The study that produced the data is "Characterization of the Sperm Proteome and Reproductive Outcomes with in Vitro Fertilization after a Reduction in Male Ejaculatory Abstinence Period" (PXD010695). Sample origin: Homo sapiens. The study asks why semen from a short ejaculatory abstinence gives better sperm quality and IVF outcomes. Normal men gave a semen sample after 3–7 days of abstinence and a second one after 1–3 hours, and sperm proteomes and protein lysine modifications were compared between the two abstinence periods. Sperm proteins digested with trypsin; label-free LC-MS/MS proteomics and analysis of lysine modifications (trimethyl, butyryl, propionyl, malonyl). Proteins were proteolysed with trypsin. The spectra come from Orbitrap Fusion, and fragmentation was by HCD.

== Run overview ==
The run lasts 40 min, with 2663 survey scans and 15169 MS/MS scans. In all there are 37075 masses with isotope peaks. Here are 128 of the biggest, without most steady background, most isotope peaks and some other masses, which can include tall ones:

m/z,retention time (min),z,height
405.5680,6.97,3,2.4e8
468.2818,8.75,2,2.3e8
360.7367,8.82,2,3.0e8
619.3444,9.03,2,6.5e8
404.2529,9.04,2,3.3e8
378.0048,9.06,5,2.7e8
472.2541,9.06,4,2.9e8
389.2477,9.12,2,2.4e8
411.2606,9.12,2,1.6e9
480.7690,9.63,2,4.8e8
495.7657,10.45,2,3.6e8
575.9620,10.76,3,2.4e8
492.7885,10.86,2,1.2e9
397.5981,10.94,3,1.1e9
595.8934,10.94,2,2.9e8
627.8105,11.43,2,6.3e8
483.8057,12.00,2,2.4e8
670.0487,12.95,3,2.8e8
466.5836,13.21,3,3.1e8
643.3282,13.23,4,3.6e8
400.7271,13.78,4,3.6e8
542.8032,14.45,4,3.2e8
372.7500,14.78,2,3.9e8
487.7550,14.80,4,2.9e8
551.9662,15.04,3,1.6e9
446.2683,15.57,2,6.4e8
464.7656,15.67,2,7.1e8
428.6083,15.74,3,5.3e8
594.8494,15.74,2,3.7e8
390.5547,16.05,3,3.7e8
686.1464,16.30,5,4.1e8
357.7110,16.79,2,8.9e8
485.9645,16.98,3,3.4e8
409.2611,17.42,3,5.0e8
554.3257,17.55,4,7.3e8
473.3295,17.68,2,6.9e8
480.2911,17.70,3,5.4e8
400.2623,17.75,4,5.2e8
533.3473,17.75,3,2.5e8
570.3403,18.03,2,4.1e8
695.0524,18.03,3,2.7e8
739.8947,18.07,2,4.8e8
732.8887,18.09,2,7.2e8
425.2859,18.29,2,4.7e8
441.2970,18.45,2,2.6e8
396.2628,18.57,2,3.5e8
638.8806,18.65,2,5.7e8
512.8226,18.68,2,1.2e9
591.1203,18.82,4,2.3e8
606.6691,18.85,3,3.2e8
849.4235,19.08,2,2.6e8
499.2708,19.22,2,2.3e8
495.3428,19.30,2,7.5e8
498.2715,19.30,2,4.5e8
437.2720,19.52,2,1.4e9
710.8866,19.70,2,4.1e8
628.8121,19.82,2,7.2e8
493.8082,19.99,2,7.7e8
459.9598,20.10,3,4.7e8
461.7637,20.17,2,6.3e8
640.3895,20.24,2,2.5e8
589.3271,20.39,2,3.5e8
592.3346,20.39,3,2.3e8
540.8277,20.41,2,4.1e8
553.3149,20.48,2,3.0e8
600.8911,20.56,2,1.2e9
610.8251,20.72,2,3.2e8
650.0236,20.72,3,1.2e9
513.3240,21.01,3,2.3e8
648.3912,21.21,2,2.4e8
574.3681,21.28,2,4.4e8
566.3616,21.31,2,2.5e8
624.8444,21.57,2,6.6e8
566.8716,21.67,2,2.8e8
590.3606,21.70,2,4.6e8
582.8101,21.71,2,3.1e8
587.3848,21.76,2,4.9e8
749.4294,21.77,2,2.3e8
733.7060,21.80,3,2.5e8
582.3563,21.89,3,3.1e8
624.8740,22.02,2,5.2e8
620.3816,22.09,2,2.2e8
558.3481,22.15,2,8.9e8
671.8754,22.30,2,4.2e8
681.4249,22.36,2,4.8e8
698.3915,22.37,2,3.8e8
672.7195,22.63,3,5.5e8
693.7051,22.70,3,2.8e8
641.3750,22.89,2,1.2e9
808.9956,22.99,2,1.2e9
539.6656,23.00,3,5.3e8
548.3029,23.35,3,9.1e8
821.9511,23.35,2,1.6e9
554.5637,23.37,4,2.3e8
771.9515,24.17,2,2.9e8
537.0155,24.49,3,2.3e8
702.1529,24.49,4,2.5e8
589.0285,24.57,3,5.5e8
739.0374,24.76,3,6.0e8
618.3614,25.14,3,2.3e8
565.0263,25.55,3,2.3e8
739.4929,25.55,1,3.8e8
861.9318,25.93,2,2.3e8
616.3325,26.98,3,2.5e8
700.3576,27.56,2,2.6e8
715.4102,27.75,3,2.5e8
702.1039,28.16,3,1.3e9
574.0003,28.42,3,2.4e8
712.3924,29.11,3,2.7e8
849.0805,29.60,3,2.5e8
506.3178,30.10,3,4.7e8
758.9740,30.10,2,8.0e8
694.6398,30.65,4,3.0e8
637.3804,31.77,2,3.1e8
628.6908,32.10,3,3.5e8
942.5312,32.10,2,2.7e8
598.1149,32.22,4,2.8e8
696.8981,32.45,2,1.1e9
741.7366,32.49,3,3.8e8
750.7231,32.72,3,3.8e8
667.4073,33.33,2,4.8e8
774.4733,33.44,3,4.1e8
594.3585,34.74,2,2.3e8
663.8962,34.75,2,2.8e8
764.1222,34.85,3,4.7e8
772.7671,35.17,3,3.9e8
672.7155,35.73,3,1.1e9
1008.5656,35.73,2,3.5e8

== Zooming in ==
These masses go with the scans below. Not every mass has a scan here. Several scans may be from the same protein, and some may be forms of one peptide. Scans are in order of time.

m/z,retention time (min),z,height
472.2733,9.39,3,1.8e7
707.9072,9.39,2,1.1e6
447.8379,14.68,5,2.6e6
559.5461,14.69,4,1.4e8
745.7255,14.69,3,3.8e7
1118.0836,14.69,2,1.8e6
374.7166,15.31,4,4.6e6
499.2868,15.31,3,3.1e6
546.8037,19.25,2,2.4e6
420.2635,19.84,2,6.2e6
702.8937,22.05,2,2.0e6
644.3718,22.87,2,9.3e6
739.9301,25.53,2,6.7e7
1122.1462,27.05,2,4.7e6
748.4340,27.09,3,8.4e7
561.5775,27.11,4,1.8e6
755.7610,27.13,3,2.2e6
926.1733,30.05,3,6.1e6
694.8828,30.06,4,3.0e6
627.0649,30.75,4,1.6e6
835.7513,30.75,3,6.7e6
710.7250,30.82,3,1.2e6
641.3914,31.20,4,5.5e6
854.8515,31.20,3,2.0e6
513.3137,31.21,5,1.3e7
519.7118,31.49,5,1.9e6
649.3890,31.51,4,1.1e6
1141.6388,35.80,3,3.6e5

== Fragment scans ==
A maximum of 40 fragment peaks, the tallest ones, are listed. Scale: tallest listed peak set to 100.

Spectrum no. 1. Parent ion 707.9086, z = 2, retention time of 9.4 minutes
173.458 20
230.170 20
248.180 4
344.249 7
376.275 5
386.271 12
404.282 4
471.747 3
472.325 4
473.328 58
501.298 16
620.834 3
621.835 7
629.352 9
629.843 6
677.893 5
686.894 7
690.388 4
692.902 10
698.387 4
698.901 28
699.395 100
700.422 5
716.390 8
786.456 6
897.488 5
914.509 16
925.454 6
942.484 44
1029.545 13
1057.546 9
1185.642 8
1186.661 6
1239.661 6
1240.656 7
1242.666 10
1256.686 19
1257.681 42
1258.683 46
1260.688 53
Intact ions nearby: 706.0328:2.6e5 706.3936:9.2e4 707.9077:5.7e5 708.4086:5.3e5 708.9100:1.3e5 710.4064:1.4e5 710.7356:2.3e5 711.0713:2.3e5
Top hit: (tmt)-RDQSPEPK(tmt)
Conf.: 0.99
Could also be: none found
From: A-kinase anchor protein 3 (AKAP3, O75969)
Fragment matches: 699.395 is p-17^2, 473.328 is y2, 942.484 is b6, 698.901 is p-18^2, 230.170 is cleaved tag, 914.509 is y6, 501.298 is b2, 1029.545 is y7, 386.271 is b1, 629.352 is b3, 716.390 is b4, 925.454 is b6-17, 786.456 is y5, 897.488 is y6-17, 376.275 is y1, 471.747 is b6^2

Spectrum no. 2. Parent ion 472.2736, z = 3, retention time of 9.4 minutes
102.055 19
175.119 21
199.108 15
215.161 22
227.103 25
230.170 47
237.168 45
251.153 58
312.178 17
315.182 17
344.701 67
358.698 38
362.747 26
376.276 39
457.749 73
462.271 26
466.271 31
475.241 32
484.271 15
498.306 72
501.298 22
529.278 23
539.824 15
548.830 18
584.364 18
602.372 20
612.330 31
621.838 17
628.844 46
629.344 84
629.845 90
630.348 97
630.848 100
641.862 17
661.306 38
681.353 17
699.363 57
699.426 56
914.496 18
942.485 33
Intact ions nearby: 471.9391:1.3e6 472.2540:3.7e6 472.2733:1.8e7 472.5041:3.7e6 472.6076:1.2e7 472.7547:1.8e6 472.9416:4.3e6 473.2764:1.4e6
The same neutral mass as scan 1, at another charge and at about the same time. Shared peaks include that scan's b2, b6 and y1.
Top hit: (tmt)-RDQSPEPK(tmt)
Conf.: 0.99
Could also be: none found
From: A-kinase anchor protein 3 (AKAP3, O75969)
Fragment matches: 251.153 is b2^2, 699.363 is b4-17, 699.426 is y4, 230.170 is cleaved tag, 237.168 is y2^2, 376.276 is y1, 358.698 is b4^2, 942.485 is b6, 466.271 is p-18^3, 612.330 is b3-17, 501.298 is b2, 602.372 is y3, 102.055 is Imm-E, 584.364 is y3-18, 315.182 is b3^2, 484.271 is b2-17

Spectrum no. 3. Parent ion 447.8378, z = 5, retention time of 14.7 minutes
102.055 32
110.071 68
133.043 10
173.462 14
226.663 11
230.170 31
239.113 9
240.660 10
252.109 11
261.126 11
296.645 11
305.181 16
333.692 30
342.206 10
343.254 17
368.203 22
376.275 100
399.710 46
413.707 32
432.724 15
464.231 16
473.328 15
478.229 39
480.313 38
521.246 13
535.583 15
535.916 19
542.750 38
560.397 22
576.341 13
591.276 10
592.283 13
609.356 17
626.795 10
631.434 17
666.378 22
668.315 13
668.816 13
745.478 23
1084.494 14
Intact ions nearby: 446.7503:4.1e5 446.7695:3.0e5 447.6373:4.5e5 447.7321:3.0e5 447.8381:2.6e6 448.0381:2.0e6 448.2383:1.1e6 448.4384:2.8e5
Top hit: (tmt)-IHEGC(cam)EEPATHNALAK(tmt)
Conf.: 0.99
Could also be: none found
From: Clathrin heavy chain 1 (CLTC, Q00610)
Fragment matches: 376.275 is y1, 110.071 is Imm-H, 478.229 is b6^2, 480.313 is b2, 542.750 is b7^2, 413.707 is b5^2, 102.055 is Imm-E, 230.170 is cleaved tag, 333.692 is b4^2, 745.478 is y5, 560.397 is y3, 666.378 is b4, 535.916 is b12^3 isotope, 343.254 is b1, 631.434 is y4, 609.356 is b3, 305.181 is b3^2, 535.583 is b12^3, 1084.494 is b7, 592.283 is internal PATHNA, 668.816 is b10-18^2 isotope, 521.246 is internal PATHN, 576.341 is y9^2, 668.315 is b10-18^2, 252.109 is internal HN, 626.795 is b9^2, 591.276 is b8^2, 133.043 is Imm-C(cam), 240.660 is b2^2, 239.113 is internal TH

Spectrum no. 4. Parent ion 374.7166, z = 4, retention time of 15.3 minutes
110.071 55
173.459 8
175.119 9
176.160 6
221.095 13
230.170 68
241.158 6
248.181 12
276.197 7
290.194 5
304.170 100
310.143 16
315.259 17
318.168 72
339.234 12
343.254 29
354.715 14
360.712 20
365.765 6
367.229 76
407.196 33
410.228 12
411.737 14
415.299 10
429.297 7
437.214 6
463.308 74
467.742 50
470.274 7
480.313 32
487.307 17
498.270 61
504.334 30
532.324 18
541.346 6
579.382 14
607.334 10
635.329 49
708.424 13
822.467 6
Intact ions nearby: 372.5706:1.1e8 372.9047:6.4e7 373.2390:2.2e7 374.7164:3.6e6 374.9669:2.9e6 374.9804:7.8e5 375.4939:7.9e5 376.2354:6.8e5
Top hit: (tmt)-HMHIADVSK(tmt)
Conf.: 0.99
Could also be: none found
From: Syntaxin-binding protein 2 (STXBP2, Q15833)
Fragment matches: 367.229 is b1, 463.308 is y2, 318.168 is b3^2, 230.170 is cleaved tag, 498.270 is b2, 110.071 is Imm-H, 467.742 is b6^2, 635.329 is b3, 339.234 is a1, 410.228 is b5^2, 607.334 is a3, 470.274 is a2, 437.214 is internal HIAD

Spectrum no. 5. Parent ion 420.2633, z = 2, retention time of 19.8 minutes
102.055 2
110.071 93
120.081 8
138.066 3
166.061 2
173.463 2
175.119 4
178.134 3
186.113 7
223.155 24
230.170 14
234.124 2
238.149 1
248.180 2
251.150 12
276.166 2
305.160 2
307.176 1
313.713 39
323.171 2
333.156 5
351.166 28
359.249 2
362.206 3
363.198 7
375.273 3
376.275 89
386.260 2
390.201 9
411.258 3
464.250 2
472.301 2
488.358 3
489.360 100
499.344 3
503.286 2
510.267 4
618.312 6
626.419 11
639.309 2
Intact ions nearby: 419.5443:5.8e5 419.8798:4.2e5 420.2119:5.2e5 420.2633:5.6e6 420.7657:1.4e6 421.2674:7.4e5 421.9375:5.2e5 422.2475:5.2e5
Top hit: unassigned

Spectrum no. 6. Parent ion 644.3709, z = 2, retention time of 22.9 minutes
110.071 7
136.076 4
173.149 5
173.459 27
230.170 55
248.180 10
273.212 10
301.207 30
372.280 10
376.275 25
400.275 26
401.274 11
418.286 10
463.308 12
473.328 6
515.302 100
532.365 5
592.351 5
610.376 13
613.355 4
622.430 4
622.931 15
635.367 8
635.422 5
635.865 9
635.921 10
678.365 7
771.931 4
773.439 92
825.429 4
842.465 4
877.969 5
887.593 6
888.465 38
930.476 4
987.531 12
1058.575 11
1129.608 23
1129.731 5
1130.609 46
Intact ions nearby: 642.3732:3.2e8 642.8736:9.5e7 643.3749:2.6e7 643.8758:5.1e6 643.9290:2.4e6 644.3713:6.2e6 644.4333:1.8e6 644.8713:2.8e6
Top hit: (tmt)-AVN(deam)YFSK(tmt)
Conf.: 0.99
Could also be: none found
From: Clathrin heavy chain 1 (CLTC, Q00610)
Fragment matches: 515.302 is b3, 773.439 is y4, 230.170 is cleaved tag, 888.465 is y5, 301.207 is b1, 400.275 is b2, 376.275 is y1, 610.376 is y3, 987.531 is y6, 463.308 is y2, 273.212 is a1, 372.280 is a2, 635.865 is p-18^2 isotope, 635.367 is p-18^2, 678.365 is b4, 825.429 is b5, 136.076 is Imm-Y

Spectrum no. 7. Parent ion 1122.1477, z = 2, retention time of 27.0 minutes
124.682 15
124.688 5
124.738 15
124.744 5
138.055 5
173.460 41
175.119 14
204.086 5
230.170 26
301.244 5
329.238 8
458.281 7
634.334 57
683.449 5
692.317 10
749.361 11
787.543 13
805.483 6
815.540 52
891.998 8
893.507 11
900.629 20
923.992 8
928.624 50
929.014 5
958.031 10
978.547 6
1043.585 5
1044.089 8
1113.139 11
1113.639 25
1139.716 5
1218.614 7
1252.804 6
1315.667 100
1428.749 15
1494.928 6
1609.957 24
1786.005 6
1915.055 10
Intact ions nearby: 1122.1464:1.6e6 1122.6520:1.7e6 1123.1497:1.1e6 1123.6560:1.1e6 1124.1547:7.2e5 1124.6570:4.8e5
Top hit: (tmt)-VEK(tmt)IPGGIIEDSC(cam)VLR
Conf.: 0.99
Could also be: none found
From: T-complex protein 1 subunit gamma (CCT3, P49368)
Fragment matches: 1315.667 is y12, 634.334 is y5, 815.540 is b3, 928.624 is b4, 230.170 is cleaved tag, 1113.639 is p-17^2, 1609.957 is b11, 900.629 is a4, 1428.749 is y13, 175.119 is y1, 787.543 is a3, 893.507 is y14^2, 1113.139 is p-18^2, 749.361 is y6, 1915.055 is y15, 958.031 is y15^2, 329.238 is b1, 458.281 is b2, 1218.614 is y11, 1786.005 is y14, 1252.804 is b8, 805.483 is b11^2, 1494.928 is b10, 978.547 is b14^2, 929.014 is b13^2, 683.449 is b9^2, 301.244 is a1, 1139.716 is b7

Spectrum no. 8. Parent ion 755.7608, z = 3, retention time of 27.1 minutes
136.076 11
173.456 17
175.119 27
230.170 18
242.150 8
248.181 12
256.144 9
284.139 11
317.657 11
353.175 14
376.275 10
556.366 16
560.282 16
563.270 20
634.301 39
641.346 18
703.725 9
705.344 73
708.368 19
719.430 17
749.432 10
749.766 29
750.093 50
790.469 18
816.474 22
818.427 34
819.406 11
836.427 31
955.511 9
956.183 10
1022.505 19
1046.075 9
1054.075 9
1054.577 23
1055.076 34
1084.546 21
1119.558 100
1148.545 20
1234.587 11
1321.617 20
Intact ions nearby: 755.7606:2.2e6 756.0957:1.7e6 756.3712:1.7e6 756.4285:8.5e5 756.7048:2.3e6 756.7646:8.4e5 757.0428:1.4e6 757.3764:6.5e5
Top hit: (tmt)-VEK(tmt)IPGGIIEDSC(cam)VLR with a sodium ion in place of a proton (+21.982 Da) (unlocalised)
Conf.: 0.15
Could also be: (tmt)-PQDALEGVVLSPSLEARVR - 0.10
More than one peptide fits the precursor and some of the fragments.
From: T-complex protein 1 subunit gamma (CCT3, P49368), if the peptide is right
Fragment matches, assuming the first: 750.093 is p-17^3, 749.766 is p-18^3, 175.119 is y1, 816.474 is b11^2, 230.170 is cleaved tag, 1046.075 is b15^2

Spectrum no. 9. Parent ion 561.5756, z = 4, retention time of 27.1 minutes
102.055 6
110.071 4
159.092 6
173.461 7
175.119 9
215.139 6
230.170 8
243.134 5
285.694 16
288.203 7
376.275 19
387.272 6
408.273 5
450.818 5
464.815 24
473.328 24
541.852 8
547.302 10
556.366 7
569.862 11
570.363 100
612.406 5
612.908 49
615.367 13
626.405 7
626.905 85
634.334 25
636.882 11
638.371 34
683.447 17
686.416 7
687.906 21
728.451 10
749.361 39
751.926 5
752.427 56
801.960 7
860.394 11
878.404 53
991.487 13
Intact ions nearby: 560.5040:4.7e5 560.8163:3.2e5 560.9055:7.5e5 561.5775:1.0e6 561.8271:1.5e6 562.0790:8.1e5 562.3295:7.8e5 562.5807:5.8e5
The same neutral mass as scan 7, in a different charge state and at about the same time. The peaks in common include that scan's b9^2, y1, y5 and y6.
Top hit: (tmt)-VEK(tmt)IPGGIIEDSC(cam)VLR
Conf.: 0.99
Could also be: none found
From: T-complex protein 1 subunit gamma (CCT3, P49368)
Fragment matches: 570.363 is b7^2, 626.905 is b8^2, 878.404 is y7, 749.361 is y6, 634.334 is y5, 464.815 is b4^2, 683.447 is b9^2, 991.487 is y8, 860.394 is y7-18, 547.302 is y4, 175.119 is y1, 541.852 is b6^2, 230.170 is cleaved tag, 288.203 is y2, 387.272 is y3, 215.139 is internal IE-28, 102.055 is Imm-E, 408.273 is b3^2, 243.134 is internal IE

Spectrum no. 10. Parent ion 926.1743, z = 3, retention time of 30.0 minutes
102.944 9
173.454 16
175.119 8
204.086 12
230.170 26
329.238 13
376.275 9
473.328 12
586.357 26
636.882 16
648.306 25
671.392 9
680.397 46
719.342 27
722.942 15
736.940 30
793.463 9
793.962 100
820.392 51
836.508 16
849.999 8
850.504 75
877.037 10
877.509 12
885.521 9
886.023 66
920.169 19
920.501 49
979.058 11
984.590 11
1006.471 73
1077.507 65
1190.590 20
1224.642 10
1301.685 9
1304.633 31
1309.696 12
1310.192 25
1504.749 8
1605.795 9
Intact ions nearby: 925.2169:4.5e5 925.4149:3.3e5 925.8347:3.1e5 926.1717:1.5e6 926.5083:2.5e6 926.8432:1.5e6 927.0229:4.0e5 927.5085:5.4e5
Top hit: (tmt)-VNEK(tmt)IETSINLAWTAGSNNTR
Conf.: 0.99
Could also be: none found
From: Non-selective voltage-gated ion channel VDAC3 (VDAC3, Q9Y277)
Fragment matches: 793.962 is b10^2, 850.504 is b11^2, 1006.471 is y9, 886.023 is b12^2, 1077.507 is y10, 820.392 is y8, 920.501 is p-17^3, 680.397 is b8^2, 1304.633 is y12, 736.940 is b9^2, 719.342 is y7, 586.357 is b6^2, 230.170 is cleaved tag, 648.306 is y6, 1190.590 is y11, 920.169 is p-18^3, 636.882 is b7^2, 329.238 is b1, 877.509 is b12-17^2, 979.058 is b13^2, 1224.642 is y20^2, 1301.685 is b20^2, 1605.795 is y15, 671.392 is b8-18^2, 1504.749 is y14, 175.119 is y1

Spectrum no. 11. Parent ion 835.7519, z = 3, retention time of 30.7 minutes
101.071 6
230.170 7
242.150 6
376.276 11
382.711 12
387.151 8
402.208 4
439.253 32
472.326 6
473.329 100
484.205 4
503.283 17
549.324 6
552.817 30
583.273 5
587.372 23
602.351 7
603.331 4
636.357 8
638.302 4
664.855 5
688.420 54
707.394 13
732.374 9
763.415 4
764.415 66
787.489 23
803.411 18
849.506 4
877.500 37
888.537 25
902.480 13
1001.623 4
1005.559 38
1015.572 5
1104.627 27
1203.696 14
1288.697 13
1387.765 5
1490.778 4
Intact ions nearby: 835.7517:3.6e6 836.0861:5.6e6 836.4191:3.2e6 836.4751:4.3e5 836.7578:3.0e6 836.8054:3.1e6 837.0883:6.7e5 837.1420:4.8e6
Top hit: (tmt)-GTGSAEAVLQNAYQAIHNEM(ox)R
Conf.: 0.90
Could also be: none found
From: A-kinase anchor protein 3 (AKAP3, O75969)
Fragment matches: 803.411 is b7, 902.480 is b8, 732.374 is b6, 230.170 is cleaved tag, 101.071 is Imm-Q, 1015.572 is b9, 638.302 is y5-64, 603.331 is b5

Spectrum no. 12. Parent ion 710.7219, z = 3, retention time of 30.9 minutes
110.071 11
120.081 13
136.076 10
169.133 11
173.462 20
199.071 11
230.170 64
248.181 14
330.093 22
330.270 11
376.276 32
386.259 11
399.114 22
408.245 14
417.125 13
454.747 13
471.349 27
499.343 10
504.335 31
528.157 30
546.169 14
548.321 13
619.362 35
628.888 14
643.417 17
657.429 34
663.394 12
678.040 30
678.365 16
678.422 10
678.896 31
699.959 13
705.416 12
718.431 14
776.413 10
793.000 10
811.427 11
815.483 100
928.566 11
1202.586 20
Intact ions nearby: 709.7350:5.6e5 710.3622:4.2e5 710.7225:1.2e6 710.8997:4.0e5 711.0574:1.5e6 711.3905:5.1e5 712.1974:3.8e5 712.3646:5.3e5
Top hit: (ac)-GDDSEWLK(tmt)LPVDQK(tmt)
Conf.: 0.99
Could also be: none found
From: Cytoskeleton-associated protein 5 (CKAP5, Q14008)
Fragment matches: 815.483 is y5, 230.170 is cleaved tag, 619.362 is y3, 657.429 is internal WLK(tmt), 376.276 is y1, 504.335 is y2, 528.157 is b5-18, 471.349 is internal LK(tmt), 330.093 is b3, 399.114 is b4-18, 1202.586 is b8, 643.417 is y7^2, 718.431 is y4, 546.169 is b5, 408.245 is y5^2, 417.125 is b4, 699.959 is y8^2, 928.566 is y6, 793.000 is y9^2

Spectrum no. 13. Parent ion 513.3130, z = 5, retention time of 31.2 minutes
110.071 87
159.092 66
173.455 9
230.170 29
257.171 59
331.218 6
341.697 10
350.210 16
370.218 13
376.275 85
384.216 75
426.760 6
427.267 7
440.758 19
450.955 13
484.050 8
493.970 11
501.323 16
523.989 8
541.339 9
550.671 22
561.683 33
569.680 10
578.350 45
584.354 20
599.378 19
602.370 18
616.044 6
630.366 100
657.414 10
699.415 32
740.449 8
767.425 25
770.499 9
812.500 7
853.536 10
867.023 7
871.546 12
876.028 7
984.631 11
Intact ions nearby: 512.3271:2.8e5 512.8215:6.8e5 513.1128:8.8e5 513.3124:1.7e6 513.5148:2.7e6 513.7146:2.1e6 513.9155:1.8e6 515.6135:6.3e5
Top hit: (tmt)-TLGEHIIK(tmt)EGLTLWHK(tmt)
Conf.: 0.99
Could also be: none found
From: A-kinase anchor protein 3 (AKAP3, O75969)
Fragment matches: 630.366 is b4, 110.071 is Imm-H, 376.275 is y1, 384.216 is b5^2, 159.092 is Imm-W, 257.171 is y2^2, 561.683 is y10^3, 699.415 is y3, 230.170 is cleaved tag, 767.425 is b5, 550.671 is b11^3, 584.354 is b12^3, 440.758 is b6^2, 599.378 is y11^3, 602.370 is a4, 501.323 is b3, 350.210 is y3^2, 450.955 is b8^3, 493.970 is b9^3, 657.414 is internal IK(tmt)EG, 341.697 is y3-17^2, 523.989 is y9^3, 740.449 is b9^2, 876.028 is b12^2, 812.500 is y4, 867.023 is b12-18^2, 331.218 is b1

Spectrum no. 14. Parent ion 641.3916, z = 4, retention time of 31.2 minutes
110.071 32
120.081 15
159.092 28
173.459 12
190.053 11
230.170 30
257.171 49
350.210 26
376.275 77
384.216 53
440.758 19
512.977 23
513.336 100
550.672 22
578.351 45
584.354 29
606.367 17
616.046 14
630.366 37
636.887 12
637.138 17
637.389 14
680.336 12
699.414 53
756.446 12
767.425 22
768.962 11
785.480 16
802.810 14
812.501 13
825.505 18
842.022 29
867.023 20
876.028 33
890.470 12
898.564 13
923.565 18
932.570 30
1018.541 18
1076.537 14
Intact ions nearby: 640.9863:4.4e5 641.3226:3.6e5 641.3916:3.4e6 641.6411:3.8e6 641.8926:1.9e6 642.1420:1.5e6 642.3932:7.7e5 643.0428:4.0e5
Same neutral mass as scan 13, at another charge and at about the same time. Recurring here: scan 13's b11^3, b12^2, b12^3, y1, y2^2, y3, y3^2 and y4.
Top hit: (tmt)-TLGEHIIK(tmt)EGLTLWHK(tmt)
Conf.: 0.99
Could also be: none found
From: A-kinase anchor protein 3 (AKAP3, O75969)
Fragment matches: 513.336 is y2, 376.275 is y1, 384.216 is b5^2, 699.414 is y3, 257.171 is y2^2, 630.366 is b4, 876.028 is b12^2, 110.071 is Imm-H, 932.570 is b13^2, 230.170 is cleaved tag, 584.354 is b12^3, 842.022 is y10^2, 159.092 is Imm-W, 350.210 is y3^2, 512.977 is b10^3, 767.425 is b5, 550.672 is b11^3, 867.023 is b12-18^2, 440.758 is b6^2, 825.505 is b11^2, 923.565 is b13-18^2, 637.138 is p-17^4, 785.480 is y9^2, 637.389 is p-17^4 isotope, 812.501 is y4, 898.564 is y11^2, 636.887 is p-18^4, 768.962 is b10^2

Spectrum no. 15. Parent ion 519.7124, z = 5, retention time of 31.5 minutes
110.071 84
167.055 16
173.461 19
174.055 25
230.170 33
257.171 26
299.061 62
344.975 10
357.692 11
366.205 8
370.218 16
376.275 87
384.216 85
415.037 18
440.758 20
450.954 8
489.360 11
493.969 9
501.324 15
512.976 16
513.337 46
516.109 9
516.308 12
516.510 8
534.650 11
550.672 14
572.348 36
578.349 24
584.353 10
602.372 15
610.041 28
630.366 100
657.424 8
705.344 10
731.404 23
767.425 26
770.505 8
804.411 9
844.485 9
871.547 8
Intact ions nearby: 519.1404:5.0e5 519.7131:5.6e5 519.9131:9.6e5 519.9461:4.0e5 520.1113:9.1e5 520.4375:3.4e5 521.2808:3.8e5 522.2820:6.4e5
Relative to scan 14, the neutral mass is about 31.99 Da heavier. Shared peaks include that scan's b5^2, b6^2, b10^3, b11^3, b12^3, y1, y2 and y2^2. Shifted by that mass, divided by the ion's charge: that scan's y3 to 731.404, y3^2 to 366.205, y4 to 844.485.
Top hit: (tmt)-TLGEHIIK(tmt)EGLTLW(diox)HK(tmt)
Conf.: 0.90
Could also be: none found
From: A-kinase anchor protein 3 (AKAP3, O75969)
Fragment matches: 630.366 is b4, 376.275 is y1, 384.216 is b5^2, 110.071 is Imm-H, 513.337 is y2, 572.348 is y10^3, 230.170 is cleaved tag, 610.041 is y11^3, 257.171 is y2^2, 767.425 is b5, 731.404 is y3, 440.758 is b6^2, 512.976 is b10^3, 501.324 is b3, 602.372 is a4, 550.672 is b11^3, 516.308 is p-17^5, 534.650 is y9^3, 357.692 is y3-17^2, 584.353 is b12^3, 844.485 is y4, 493.969 is b9^3, 516.109 is p-18^5, 516.510 is p-17^5 isotope, 366.205 is y3^2, 450.954 is b8^3

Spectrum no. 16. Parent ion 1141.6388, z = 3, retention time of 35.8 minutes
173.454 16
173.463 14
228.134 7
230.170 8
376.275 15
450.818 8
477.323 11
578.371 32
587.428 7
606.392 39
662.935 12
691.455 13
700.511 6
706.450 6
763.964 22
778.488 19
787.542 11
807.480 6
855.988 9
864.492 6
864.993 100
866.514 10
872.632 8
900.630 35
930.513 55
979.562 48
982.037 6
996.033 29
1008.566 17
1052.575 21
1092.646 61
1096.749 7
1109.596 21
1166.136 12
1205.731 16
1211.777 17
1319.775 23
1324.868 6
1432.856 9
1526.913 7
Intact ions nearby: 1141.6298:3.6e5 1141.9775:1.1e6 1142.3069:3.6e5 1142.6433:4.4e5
Top hit: (tmt)-K(tmt)ISIPVDISDSDMMLNIINSSITTK(tmt)
Conf.: 0.99
Could also be: none found
From: T-complex protein 1 subunit gamma (CCT3, P49368)
Fragment matches: 864.993 is b12^2, 1092.646 is y8, 930.513 is b13^2, 979.562 is y7, 606.392 is b7^2, 900.630 is b4, 578.371 is y3, 996.033 is b14^2, 1319.775 is y10, 763.964 is b10^2, 1109.596 is b16^2, 1052.575 is b15^2, 778.488 is y5, 1211.777 is b7, 1205.731 is y9, 376.275 is y1, 691.455 is y4, 1166.136 is b17^2, 662.935 is b8^2, 787.542 is b3, 477.323 is y2, 855.988 is b12-18^2, 1432.856 is y11, 230.170 is cleaved tag, 872.632 is a4, 450.818 is b4^2, 587.428 is b1, 228.134 is internal LN, 1096.749 is b6, 1526.913 is b10, 706.450 is b9^2, 807.480 is b11^2, 1324.868 is b8, 700.511 is b2

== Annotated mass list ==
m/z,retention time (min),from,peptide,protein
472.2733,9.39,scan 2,(tmt)-RDQSPEPK(tmt),AKAP3
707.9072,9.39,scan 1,(tmt)-RDQSPEPK(tmt),AKAP3
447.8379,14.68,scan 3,(tmt)-IHEGC(cam)EEPATHNALAK(tmt),CLTC
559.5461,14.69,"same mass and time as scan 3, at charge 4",(tmt)-IHEGC(cam)EEPATHNALAK(tmt),CLTC
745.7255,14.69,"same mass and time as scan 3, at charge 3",(tmt)-IHEGC(cam)EEPATHNALAK(tmt),CLTC
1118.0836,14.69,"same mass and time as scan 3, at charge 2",(tmt)-IHEGC(cam)EEPATHNALAK(tmt),CLTC
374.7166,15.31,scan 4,(tmt)-HMHIADVSK(tmt),STXBP2
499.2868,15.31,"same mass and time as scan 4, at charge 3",(tmt)-HMHIADVSK(tmt),STXBP2
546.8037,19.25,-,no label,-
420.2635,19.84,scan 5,no label,-
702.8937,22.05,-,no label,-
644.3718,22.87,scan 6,(tmt)-AVN(deam)YFSK(tmt),CLTC
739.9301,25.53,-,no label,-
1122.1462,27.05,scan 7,(tmt)-VEK(tmt)IPGGIIEDSC(cam)VLR,CCT3
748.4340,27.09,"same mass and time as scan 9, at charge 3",(tmt)-VEK(tmt)IPGGIIEDSC(cam)VLR,CCT3
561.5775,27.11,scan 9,(tmt)-VEK(tmt)IPGGIIEDSC(cam)VLR,CCT3
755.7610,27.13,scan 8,"(tmt)-VEK(tmt)IPGGIIEDSC(cam)VLR and a sodium ion in place of a proton (+21.982 Da), position not fixed by the fragments (only a guess)","CCT3, if the peptide is right"
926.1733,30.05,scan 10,(tmt)-VNEK(tmt)IETSINLAWTAGSNNTR,VDAC3
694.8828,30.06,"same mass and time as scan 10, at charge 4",(tmt)-VNEK(tmt)IETSINLAWTAGSNNTR,VDAC3
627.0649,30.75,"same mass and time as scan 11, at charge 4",(tmt)-GTGSAEAVLQNAYQAIHNEM(ox)R,AKAP3
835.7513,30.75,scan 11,(tmt)-GTGSAEAVLQNAYQAIHNEM(ox)R,AKAP3
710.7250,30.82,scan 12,(ac)-GDDSEWLK(tmt)LPVDQK(tmt),CKAP5
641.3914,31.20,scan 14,(tmt)-TLGEHIIK(tmt)EGLTLWHK(tmt),AKAP3
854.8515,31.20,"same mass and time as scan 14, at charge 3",(tmt)-TLGEHIIK(tmt)EGLTLWHK(tmt),AKAP3
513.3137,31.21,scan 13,(tmt)-TLGEHIIK(tmt)EGLTLWHK(tmt),AKAP3
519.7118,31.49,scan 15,(tmt)-TLGEHIIK(tmt)EGLTLW(diox)HK(tmt),AKAP3
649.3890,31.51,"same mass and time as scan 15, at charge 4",(tmt)-TLGEHIIK(tmt)EGLTLW(diox)HK(tmt),AKAP3
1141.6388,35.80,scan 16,(tmt)-K(tmt)ISIPVDISDSDMMLNIINSSITTK(tmt),CCT3

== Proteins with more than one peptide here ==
- Scans 1, 2, 11, 13, 14 and 15: 3 peptides of A-kinase anchor protein 3 (AKAP3, O75969). These scans cover residues 448-463, 609-616 and 722-742 of its 853 residues.
- Scans 3 and 6: 2 peptides of Clathrin heavy chain 1 (CLTC, Q00610). These scans cover residues 866-881 and 1435-1441 of its 1675 residues.
- Scans 7, 9 and 16: 2 peptides of T-complex protein 1 subunit gamma (CCT3, P49368). These scans cover residues 139-163 and 201-216 of its 545 residues. Scan 8 may belong here too.